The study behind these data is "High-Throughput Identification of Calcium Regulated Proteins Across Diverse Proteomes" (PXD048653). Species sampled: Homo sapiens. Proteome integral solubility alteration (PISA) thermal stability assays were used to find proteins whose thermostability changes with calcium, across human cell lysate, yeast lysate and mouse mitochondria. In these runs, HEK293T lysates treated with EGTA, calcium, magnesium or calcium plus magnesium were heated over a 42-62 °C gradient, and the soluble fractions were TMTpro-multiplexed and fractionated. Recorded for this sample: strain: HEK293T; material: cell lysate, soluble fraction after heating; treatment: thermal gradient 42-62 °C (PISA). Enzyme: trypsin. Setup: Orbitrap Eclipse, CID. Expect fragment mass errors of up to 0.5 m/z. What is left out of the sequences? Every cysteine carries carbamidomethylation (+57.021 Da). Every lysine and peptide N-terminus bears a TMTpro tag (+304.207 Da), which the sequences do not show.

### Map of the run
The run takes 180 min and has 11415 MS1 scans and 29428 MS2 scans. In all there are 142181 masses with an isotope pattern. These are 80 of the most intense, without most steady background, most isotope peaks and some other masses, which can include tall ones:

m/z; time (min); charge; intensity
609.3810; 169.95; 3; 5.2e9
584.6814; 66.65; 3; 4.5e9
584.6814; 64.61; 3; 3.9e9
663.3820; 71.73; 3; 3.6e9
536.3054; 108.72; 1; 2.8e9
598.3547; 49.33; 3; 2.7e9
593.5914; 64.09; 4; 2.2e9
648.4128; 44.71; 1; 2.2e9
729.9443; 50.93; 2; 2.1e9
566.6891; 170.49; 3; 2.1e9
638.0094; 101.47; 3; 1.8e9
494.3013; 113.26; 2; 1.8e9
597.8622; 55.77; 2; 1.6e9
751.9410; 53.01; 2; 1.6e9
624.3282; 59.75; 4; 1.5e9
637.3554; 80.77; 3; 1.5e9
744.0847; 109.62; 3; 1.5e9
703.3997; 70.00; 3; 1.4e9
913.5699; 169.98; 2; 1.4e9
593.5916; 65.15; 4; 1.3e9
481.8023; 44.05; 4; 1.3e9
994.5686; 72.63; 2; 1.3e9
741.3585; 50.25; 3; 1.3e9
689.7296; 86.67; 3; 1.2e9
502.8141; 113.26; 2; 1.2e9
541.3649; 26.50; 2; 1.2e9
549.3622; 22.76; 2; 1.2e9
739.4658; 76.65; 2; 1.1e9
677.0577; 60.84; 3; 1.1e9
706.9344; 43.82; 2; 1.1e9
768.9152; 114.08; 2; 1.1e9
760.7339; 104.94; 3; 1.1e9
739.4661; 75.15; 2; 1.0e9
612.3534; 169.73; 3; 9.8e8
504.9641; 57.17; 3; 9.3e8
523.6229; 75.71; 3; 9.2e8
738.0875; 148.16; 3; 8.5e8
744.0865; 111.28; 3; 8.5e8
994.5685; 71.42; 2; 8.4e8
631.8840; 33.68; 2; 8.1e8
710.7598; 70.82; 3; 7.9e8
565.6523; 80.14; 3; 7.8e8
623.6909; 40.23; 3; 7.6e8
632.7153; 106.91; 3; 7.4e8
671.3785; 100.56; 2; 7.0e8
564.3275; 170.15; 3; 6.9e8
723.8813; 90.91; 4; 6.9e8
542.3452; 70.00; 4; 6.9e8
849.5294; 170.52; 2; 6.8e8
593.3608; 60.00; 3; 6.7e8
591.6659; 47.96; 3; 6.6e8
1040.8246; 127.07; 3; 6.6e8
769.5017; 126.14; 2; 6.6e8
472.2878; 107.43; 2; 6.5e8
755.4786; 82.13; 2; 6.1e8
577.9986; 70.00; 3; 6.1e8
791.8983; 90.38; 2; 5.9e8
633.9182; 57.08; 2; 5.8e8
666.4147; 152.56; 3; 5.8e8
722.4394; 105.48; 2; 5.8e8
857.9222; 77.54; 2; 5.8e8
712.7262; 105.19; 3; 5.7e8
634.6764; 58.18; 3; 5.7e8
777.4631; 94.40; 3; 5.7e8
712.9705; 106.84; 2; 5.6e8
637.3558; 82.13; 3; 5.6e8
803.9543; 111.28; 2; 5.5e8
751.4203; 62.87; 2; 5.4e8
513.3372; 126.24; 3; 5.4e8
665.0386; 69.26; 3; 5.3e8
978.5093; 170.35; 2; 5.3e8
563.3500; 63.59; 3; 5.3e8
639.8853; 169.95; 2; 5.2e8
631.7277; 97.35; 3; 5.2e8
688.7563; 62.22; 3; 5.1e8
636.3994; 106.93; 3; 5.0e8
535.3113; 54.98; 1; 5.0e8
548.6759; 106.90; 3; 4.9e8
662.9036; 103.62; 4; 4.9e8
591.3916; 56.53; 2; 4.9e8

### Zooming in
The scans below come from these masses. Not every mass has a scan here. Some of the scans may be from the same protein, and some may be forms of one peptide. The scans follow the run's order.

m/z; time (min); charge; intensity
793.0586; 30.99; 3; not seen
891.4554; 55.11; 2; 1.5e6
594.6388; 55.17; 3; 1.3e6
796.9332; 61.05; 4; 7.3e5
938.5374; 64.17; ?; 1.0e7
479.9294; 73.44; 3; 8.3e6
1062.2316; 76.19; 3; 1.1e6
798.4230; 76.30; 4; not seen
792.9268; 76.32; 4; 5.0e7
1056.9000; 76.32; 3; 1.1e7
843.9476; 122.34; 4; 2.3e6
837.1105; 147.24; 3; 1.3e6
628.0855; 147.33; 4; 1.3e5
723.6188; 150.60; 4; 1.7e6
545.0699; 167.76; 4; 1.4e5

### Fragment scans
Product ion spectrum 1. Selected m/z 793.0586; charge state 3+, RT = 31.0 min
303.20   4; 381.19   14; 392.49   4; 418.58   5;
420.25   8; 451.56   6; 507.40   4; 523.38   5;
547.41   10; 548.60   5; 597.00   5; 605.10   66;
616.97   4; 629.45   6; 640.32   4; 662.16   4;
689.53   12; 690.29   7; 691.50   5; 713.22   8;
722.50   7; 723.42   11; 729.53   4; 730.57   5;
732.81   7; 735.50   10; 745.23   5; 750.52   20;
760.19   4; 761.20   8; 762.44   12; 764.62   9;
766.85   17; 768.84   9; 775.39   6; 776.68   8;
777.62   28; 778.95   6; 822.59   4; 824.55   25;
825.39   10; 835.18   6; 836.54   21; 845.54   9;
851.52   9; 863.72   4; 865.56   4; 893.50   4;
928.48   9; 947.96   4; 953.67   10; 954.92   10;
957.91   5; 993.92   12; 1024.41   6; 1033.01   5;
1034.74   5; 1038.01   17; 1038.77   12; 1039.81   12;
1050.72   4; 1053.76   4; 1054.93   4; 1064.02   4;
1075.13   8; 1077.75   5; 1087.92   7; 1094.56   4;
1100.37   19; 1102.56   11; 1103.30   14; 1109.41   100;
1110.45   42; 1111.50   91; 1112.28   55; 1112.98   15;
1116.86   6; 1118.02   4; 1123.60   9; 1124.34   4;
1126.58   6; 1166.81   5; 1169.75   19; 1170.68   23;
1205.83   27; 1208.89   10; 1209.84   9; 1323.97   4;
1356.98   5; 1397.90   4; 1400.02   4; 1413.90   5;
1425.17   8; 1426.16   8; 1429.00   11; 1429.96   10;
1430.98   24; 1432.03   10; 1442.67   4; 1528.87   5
Fragment assignments: 303.20 [y3]; 689.53 [y6]; 776.68 [y7]; 1208.89 [y8]; 605.10 [y8++]; 1323.97 [y9]; 713.22 [y10++]; 777.62 [y11++]; 835.18 [y12++]; 993.92 [y15++]; 392.49 [b1]; 523.38 [b2]; 824.55 [b5]; 953.67 [b6]; 1169.75 [b8]; 1038.01 [b13++]; 825.39 [b5 M+1]; 1209.84 [y8 M+1]
Candidate: SMSVDETDKSPCEAGR - 99%
Source protein: Cordon-bleu protein-like 1 (COBLL1, Q53SF7)

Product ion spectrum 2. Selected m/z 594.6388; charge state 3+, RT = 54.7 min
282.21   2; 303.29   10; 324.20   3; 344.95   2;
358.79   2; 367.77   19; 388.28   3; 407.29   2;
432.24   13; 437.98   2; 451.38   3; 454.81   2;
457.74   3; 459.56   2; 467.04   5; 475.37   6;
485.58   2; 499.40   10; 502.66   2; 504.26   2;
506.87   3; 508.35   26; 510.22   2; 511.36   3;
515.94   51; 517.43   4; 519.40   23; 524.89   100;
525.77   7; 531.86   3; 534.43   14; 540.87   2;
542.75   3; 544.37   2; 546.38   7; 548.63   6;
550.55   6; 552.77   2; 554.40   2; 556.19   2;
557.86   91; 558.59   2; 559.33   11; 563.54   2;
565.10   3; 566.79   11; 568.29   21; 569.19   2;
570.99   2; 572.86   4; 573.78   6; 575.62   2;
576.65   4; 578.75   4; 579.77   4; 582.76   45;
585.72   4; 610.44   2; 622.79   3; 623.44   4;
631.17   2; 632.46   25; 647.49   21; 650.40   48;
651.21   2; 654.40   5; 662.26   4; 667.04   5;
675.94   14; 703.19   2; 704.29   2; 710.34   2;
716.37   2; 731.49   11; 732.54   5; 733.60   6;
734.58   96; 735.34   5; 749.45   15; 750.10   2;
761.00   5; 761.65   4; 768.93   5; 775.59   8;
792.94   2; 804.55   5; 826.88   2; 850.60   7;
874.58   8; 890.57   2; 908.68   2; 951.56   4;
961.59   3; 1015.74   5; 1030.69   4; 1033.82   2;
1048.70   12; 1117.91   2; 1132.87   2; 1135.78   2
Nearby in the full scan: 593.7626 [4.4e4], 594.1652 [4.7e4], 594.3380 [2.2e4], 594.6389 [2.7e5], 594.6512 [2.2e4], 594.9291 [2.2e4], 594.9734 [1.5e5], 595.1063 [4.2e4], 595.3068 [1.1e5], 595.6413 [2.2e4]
Fragment assignments: 303.29 [y3]; 432.24 [y4]; 519.40 [y5]; 650.40 [y6]; 749.45 [y7]; 850.60 [y8]; 951.56 [y9]; 1048.70 [y10]; 524.89 [y10++]; 568.29 [y11++]; 534.43 [b2]; 647.49 [b3]; 734.58 [b4]; 1132.87 [b8]; 566.79 [b8++]; 675.94 [b10++]; 804.55 [b13++]; 515.94 [y10-H2O++]; 559.33 [y11-H2O++]; 508.35 [b7-H2O++]; 557.86 [b8-H2O++]; 632.46 [b9++ or y6-H2O]; 731.49 [b11-H2O++ or y7-H2O]; 651.21 [y6 M+1]
Candidate: NDLSPTTVMSEGAR - 99%
Source protein: Flavin reductase (NADPH) (BLVRB, P30043)

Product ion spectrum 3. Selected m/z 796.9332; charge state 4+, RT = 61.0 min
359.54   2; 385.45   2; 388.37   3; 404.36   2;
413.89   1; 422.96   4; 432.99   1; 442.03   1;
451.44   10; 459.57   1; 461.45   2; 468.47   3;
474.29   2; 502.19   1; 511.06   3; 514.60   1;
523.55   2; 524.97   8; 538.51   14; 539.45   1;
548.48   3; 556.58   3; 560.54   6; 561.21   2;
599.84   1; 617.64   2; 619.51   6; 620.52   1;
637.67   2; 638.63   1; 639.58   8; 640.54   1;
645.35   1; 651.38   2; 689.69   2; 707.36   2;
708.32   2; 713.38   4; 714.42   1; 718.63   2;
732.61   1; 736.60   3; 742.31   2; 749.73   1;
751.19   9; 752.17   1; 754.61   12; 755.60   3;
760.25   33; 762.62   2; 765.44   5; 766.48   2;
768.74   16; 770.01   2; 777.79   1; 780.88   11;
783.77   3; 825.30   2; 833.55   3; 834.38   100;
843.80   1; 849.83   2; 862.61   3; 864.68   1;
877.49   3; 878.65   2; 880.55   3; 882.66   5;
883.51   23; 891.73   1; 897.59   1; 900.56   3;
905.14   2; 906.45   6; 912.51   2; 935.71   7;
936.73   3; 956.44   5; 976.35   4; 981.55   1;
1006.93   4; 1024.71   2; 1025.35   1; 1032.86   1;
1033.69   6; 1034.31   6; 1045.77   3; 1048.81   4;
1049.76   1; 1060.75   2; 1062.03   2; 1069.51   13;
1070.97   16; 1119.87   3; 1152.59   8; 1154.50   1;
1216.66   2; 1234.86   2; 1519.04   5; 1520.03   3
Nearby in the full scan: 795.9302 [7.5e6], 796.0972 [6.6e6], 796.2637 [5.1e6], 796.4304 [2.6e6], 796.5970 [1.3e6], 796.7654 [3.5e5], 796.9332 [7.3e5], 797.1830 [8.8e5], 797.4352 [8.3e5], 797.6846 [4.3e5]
Fragment assignments: 451.44 [y1]; 538.51 [y2]; 639.58 [y3]; 754.61 [y4]; 1045.77 [y6]; 523.55 [y6++]; 1519.04 [y10]; 760.25 [y10++]; 976.35 [y11++]; 1033.69 [y12++]; 1069.51 [y13++]; 560.54 [b3]; 617.64 [b4]; 718.63 [b5]; 935.71 [b7]; 1048.81 [b8]; 524.97 [b8++]; 1119.87 [b9]; 1234.86 [b10]; 834.38 [b11++]; 1006.93 [b14++]; 1070.97 [b15++]; 1152.59 [b16++]; 736.60 [y4-H2O]; 751.19 [y10-H2O++ or y14+++]; 539.45 [y2 M+1]; 640.54 [y3 M+1]; 755.60 [y4 M+1]; 936.73 [b7 M+1]; 1049.76 [b8 M+1]; 1520.03 [y10 M+1]
Candidate: VGVGTCGIADKPM[+15.9949]TQYQDTSK - 90%
Source protein: Survival of motor neuron-related-splicing factor 30 (SMNDC1, O75940)

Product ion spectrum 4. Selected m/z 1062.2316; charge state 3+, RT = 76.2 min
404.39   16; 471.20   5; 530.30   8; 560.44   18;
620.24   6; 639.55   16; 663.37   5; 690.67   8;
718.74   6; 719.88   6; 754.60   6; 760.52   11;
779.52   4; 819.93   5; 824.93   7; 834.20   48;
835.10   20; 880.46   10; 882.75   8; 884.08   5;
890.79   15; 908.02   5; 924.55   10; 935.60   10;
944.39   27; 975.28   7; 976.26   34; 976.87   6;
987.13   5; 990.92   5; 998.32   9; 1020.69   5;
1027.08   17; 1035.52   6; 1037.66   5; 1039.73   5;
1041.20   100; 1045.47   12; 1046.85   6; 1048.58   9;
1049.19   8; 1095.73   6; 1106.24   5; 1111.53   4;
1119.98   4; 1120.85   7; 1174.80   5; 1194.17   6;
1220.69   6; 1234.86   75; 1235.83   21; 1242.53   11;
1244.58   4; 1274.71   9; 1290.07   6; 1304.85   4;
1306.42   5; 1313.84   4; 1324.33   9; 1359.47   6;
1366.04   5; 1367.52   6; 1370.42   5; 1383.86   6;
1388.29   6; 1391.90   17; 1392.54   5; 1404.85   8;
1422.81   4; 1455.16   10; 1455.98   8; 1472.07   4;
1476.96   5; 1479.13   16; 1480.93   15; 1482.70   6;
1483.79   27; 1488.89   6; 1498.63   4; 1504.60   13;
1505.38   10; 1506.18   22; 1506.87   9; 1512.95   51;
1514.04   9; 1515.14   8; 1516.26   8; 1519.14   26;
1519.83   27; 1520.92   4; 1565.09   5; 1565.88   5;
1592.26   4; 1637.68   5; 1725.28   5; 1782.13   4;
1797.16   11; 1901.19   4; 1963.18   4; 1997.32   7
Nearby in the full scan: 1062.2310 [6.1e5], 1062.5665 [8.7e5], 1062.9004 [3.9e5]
The same neutral mass as scan 3, at another charge, but 15 min later. The peaks in common include that scan's b5, b7, b8, b11++, y3, y4, y6 and y11++.
Fragment assignments: 639.55 [y3]; 754.60 [y4]; 1045.47 [y6]; 1274.71 [y8]; 976.26 [y11++]; 404.39 [b1]; 560.44 [b3]; 718.74 [b5]; 935.60 [b7]; 1048.58 [b8]; 834.20 [b11++]; 1324.33 [b19++]; 1404.85 [y9-NH3]
Candidate: VGVGTCGIADKPM[+15.9949]TQYQDTSK - 99%
Source protein: Survival of motor neuron-related-splicing factor 30 (SMNDC1, O75940)

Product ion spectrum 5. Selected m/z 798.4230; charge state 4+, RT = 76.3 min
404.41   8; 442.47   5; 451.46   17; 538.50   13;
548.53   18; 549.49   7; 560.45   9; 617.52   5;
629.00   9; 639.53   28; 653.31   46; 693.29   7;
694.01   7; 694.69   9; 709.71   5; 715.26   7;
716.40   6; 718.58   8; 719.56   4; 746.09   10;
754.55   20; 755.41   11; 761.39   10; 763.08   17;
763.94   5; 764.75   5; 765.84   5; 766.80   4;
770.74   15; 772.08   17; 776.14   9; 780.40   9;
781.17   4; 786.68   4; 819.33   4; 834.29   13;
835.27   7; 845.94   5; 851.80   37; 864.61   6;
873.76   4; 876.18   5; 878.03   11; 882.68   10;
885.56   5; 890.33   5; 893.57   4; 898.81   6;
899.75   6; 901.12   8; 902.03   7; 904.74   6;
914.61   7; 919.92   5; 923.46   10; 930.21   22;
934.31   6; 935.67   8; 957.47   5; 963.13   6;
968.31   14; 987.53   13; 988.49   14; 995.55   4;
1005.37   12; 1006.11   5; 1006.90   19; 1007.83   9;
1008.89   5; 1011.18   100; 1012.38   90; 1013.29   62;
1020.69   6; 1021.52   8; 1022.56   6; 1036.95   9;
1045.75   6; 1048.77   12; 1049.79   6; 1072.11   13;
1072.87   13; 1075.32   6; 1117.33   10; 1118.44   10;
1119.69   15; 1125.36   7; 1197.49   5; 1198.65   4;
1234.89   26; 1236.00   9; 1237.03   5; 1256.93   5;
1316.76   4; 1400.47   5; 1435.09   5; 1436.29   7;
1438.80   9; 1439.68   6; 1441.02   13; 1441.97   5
Against scan 3, this peptide measures about 5.96 Da heavier. Shared peaks include scan 3's b7, b8, b9, b10, b11++, y1, y2 and y3. Moved by the same mass, divided by the ion's charge: that scan's y10++ to 763.08, y12++ to 1036.95, y13++ to 1072.11.
Fragment assignments: 451.46 [y1]; 538.50 [y2]; 639.53 [y3]; 763.08 [y10++]; 653.31 [y11+++]; 1036.95 [y12++]; 1072.11 [y13++]; 772.08 [y15+++]; 878.03 [y18+++]; 930.21 [y20+++]; 404.41 [b1]; 560.45 [b3]; 617.52 [b4]; 718.58 [b5]; 935.67 [b7]; 1048.77 [b8]; 1119.69 [b9]; 1234.89 [b10]; 834.29 [b11++]; 882.68 [b12++]; 719.56 [b5 M+1]; 1049.79 [b8 M+1]; 1236.00 [b10 M+1]
Candidate: VGVGTCGIADKPMTQYQDTSK with a sodium ion in place of a proton (+21.982 Da); the site is not settled - 90%
Source protein: Survival of motor neuron-related-splicing factor 30 (SMNDC1, O75940)

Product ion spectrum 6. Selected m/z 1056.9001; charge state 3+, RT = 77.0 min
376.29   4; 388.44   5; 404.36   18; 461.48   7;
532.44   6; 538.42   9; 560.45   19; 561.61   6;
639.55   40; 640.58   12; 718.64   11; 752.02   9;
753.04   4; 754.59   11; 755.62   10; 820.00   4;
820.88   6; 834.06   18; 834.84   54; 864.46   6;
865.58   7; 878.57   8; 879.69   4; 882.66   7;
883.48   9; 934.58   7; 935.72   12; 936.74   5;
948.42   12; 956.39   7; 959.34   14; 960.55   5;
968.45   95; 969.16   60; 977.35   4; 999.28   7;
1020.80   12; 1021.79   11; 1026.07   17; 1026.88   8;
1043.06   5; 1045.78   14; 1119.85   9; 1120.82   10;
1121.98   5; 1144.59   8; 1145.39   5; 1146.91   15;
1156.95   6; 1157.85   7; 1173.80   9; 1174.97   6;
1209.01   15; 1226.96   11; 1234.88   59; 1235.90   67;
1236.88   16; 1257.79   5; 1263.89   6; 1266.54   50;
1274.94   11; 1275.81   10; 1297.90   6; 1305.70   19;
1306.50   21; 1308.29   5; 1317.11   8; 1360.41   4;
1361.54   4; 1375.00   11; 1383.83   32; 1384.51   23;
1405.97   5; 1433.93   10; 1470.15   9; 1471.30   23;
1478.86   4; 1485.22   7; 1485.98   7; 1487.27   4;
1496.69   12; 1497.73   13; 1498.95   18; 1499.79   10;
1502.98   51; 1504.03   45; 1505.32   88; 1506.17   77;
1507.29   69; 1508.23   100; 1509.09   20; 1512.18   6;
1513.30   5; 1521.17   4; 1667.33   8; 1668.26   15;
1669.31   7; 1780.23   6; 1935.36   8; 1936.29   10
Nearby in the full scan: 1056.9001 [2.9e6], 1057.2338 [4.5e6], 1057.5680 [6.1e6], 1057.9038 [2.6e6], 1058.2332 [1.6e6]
Compared with scan 4, the neutral mass is about 15.99 Da lighter. The peaks in common include that scan's b3, b5, b7, b11++, y3, y4, y6 and y8. Moved by the same mass, divided by the ion's charge: scan 4's y11++ to 968.45.
Fragment assignments: 538.42 [y2]; 639.55 [y3]; 754.59 [y4]; 1045.78 [y6]; 1173.80 [y7]; 1274.94 [y8]; 1502.98 [y10]; 752.02 [y10++]; 968.45 [y11++]; 404.36 [b1]; 461.48 [b2]; 560.45 [b3]; 718.64 [b5]; 878.57 [b6]; 935.72 [b7]; 1119.85 [b9]; 1234.88 [b10]; 834.06 [b11++]; 948.42 [b13++]; 865.58 [y5-NH3]; 1257.79 [y8-NH3]; 959.34 [y11-H2O++]; 532.44 [a3]; 561.61 [b3 M+1]; 640.58 [y3 M+1]; 879.69 [b6 M+1]; 936.74 [b7 M+1]; 1174.97 [y7 M+1]; 1275.81 [y8 M+1]; 1504.03 [y10 M+1]
Candidate: VGVGTCGIADKPMTQYQDTSK - 99%
Source protein: Survival of motor neuron-related-splicing factor 30 (SMNDC1, O75940)

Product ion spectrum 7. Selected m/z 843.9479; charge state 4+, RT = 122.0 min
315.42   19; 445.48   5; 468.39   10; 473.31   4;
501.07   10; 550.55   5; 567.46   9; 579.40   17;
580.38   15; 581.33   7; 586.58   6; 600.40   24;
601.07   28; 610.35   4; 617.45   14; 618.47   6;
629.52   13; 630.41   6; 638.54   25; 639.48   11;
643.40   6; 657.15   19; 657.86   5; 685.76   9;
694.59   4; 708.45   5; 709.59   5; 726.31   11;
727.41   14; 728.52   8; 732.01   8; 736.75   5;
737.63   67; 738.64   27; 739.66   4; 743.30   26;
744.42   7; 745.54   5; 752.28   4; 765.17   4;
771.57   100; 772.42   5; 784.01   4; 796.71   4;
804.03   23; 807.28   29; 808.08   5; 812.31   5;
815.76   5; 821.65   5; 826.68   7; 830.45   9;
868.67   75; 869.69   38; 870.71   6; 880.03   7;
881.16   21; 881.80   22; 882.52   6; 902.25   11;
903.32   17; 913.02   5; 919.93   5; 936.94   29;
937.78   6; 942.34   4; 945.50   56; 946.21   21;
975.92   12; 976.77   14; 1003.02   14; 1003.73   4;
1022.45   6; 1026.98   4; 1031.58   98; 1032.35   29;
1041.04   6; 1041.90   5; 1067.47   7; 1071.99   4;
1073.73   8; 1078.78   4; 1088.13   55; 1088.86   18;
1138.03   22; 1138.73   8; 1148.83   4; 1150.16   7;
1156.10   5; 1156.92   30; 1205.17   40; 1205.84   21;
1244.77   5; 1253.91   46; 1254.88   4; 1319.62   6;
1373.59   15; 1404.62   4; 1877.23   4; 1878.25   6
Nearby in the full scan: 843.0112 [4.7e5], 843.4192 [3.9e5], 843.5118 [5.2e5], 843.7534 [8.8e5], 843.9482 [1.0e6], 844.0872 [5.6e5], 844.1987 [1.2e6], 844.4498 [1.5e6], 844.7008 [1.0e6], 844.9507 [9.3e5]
Fragment assignments: 629.52 [y6]; 315.42 [y6++]; 881.16 [y17++]; 468.39 [b1]; 567.46 [b2]; 638.54 [b3]; 737.63 [b4]; 868.67 [b5]; 600.40 [b8++]; 657.15 [b9++]; 685.76 [b10++]; 743.30 [b11++]; 807.28 [b12++]; 727.41 [y7-NH3]; 903.32 [b14-H2O++]; 709.59 [a4]; 630.41 [y6 M+1]; 639.48 [b3 M+1]; 728.52 [y7-NH3 M+1]; 738.64 [b4 M+1]; 869.69 [b5 M+1]
Candidate: YVAVMPPHIGDQPLTGAYTVTLDGRGPSR - 99%
Source protein: Flavin reductase (NADPH) (BLVRB, P30043)

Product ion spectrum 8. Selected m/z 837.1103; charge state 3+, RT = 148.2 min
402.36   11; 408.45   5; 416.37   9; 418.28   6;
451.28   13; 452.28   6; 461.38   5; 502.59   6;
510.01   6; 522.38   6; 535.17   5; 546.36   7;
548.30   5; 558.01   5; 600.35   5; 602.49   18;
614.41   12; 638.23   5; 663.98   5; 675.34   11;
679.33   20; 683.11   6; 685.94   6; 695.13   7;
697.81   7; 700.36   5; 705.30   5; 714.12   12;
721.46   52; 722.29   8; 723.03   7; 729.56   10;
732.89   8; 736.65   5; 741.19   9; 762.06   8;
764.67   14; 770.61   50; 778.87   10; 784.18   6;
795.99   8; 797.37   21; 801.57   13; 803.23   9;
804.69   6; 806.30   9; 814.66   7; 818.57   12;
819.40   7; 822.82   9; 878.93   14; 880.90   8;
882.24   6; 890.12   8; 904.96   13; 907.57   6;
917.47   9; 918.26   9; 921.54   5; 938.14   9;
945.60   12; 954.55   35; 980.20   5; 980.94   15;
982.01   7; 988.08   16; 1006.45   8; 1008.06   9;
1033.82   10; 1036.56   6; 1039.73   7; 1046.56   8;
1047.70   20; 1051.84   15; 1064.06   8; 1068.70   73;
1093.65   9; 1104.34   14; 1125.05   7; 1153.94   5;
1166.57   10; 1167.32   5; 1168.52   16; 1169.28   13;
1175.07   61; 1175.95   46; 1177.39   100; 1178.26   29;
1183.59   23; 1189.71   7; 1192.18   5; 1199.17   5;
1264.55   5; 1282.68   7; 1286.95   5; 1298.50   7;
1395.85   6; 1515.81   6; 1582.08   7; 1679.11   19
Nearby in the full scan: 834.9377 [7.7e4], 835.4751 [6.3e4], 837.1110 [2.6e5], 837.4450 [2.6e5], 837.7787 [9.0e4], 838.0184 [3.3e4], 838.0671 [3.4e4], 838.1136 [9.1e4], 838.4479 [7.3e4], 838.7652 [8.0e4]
Fragment assignments: 416.37 [y3]; 602.49 [y4]; 818.57 [y6]; 1068.70 [y8]; 535.17 [y8++]; 1183.59 [y9]; 1282.68 [y10]; 1395.85 [y11]; 1582.08 [y12]; 1679.11 [y13]; 1046.56 [y16++]; 418.28 [b1]; 546.36 [b2]; 675.34 [b3]; 558.01 [b6++]; 614.41 [b7++]; 663.98 [b8++]; 721.46 [b9++]; 890.12 [b12++]; 954.55 [b13++]; 1047.70 [b14++]; 1104.34 [b15++]; 1168.52 [b16++]; 801.57 [y6-NH3]; 814.66 [b4-NH3]; 945.60 [b13-H2O++]; 819.40 [y6 M+1]
Candidate: LQERPWLVDSYSEWLQR - 99%
Source protein: 4'-phosphopantetheine phosphatase (PANK4, Q9NVE7)

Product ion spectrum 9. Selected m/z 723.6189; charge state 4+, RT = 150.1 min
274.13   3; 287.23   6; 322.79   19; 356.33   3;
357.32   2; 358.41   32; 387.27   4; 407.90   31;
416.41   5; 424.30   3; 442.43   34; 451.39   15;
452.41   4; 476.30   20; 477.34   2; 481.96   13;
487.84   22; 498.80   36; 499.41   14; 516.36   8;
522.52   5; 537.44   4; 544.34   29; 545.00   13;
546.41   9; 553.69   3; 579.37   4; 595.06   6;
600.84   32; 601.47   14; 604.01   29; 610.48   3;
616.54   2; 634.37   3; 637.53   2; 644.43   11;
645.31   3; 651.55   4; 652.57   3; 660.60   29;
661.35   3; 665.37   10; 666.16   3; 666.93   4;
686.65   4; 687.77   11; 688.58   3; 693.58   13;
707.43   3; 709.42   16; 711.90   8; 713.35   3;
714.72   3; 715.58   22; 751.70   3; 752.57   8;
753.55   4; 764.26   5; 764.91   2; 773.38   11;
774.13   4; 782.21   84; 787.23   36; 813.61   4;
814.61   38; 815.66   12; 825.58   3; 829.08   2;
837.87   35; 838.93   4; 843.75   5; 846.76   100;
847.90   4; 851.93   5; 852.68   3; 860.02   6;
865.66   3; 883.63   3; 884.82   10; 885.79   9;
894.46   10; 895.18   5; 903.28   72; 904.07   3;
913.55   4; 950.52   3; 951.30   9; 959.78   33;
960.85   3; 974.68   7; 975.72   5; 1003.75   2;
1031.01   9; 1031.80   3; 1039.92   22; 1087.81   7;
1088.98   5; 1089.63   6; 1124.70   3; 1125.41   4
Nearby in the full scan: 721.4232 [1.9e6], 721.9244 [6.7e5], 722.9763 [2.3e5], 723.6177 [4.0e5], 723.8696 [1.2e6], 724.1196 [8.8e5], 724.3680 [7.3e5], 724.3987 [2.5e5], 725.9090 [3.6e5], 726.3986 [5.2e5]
Fragment assignments: 451.39 [y1]; 579.37 [y2]; 481.96 [y5++]; 546.41 [y6++]; 604.01 [y7++]; 660.60 [y8++]; 782.21 [y10++]; 846.76 [y11++]; 903.28 [y12++]; 959.78 [y13++]; 1039.92 [y14++]; 693.58 [y14+++]; 1124.70 [y16++]; 476.30 [b2]; 644.43 [b4]; 715.58 [b5]; 814.61 [b6]; 407.90 [b6++]; 974.68 [b7]; 1087.81 [b8]; 665.37 [b10++]; 787.23 [b12++]; 452.41 [y1 M+1]; 477.34 [b2 M+1]; 645.31 [b4 M+1]; 815.66 [b6 M+1]; 975.72 [b7 M+1]; 1088.98 [b8 M+1]
Candidate: GNPAAVCLLENELDEDMHQK - 99%
Source protein: Phenazine biosynthesis-like domain-containing protein (PBLD, P30039)

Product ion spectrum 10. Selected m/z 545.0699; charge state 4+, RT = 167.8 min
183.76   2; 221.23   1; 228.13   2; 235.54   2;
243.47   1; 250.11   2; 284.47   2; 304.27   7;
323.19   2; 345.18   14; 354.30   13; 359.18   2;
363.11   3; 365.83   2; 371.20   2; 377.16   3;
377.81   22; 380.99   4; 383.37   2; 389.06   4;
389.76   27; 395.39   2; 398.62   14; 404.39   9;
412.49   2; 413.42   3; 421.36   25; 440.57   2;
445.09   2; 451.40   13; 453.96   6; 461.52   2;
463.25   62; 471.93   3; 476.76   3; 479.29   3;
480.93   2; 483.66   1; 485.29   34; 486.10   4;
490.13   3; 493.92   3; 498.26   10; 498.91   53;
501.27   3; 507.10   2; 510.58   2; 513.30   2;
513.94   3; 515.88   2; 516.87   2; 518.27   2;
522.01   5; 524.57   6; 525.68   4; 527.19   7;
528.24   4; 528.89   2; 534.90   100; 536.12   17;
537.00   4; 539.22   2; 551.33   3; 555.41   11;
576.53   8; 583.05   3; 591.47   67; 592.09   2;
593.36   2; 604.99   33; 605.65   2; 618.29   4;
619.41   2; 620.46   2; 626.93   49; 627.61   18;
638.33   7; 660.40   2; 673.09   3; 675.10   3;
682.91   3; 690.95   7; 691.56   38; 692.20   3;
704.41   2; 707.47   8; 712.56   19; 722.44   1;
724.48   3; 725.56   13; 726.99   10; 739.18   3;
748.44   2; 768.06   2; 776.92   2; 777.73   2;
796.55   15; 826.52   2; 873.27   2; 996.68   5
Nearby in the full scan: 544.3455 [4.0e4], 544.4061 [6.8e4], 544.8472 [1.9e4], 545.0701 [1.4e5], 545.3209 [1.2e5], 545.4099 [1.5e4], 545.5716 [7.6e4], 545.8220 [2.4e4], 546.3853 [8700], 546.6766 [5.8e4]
Fragment assignments: 451.40 [y1]; 377.81 [y3++]; 421.36 [y4++]; 534.90 [y6++]; 591.47 [y7++]; 626.93 [y8++]; 691.56 [y9++]; 726.99 [y10++]; 404.39 [b1]; 551.33 [b2]; 638.33 [b3]; 725.56 [b4]; 796.55 [b5]; 996.68 [b7]; 498.91 [b7++]; 555.41 [b8++]; 604.99 [b9++]; 712.56 [b11++]; 620.46 [b3-H2O]; 707.47 [b4-H2O]; 485.29 [y10+++ or y5++]
Candidate: VFSSAEALVQSFRK - 99%
Source protein: Ubiquitin-protein ligase E3A (UBE3A, Q05086)

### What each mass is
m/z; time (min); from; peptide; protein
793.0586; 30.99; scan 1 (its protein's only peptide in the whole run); SMSVDETDKSPCEAGR; COBLL1 (rests on one peptide)
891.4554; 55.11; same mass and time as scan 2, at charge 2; NDLSPTTVMSEGAR; BLVRB
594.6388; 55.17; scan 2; NDLSPTTVMSEGAR; BLVRB
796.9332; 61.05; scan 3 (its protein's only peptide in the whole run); VGVGTCGIADKPM[+15.9949]TQYQDTSK; SMNDC1 (rests on one peptide)
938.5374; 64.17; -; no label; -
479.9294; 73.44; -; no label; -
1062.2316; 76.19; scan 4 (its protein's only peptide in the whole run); VGVGTCGIADKPM[+15.9949]TQYQDTSK; SMNDC1 (rests on one peptide)
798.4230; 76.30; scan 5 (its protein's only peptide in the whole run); VGVGTCGIADKPMTQYQDTSK with a sodium ion in place of a proton (+21.982 Da); the site is not settled; SMNDC1 (rests on one peptide)
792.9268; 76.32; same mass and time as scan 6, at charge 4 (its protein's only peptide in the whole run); VGVGTCGIADKPMTQYQDTSK; SMNDC1 (rests on one peptide)
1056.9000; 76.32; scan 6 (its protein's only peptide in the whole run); VGVGTCGIADKPMTQYQDTSK; SMNDC1 (rests on one peptide)
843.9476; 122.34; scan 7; YVAVMPPHIGDQPLTGAYTVTLDGRGPSR; BLVRB
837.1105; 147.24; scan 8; LQERPWLVDSYSEWLQR; PANK4
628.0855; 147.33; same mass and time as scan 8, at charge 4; LQERPWLVDSYSEWLQR; PANK4
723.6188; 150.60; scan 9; GNPAAVCLLENELDEDMHQK; PBLD
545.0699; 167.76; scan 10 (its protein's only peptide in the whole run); VFSSAEALVQSFRK; UBE3A (rests on one peptide)

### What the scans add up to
- Scans 2 and 7: 2 peptides of Flavin reductase (NADPH) (BLVRB, P30043). These scans cover residues 79-92 and 146-174 of its 206 residues.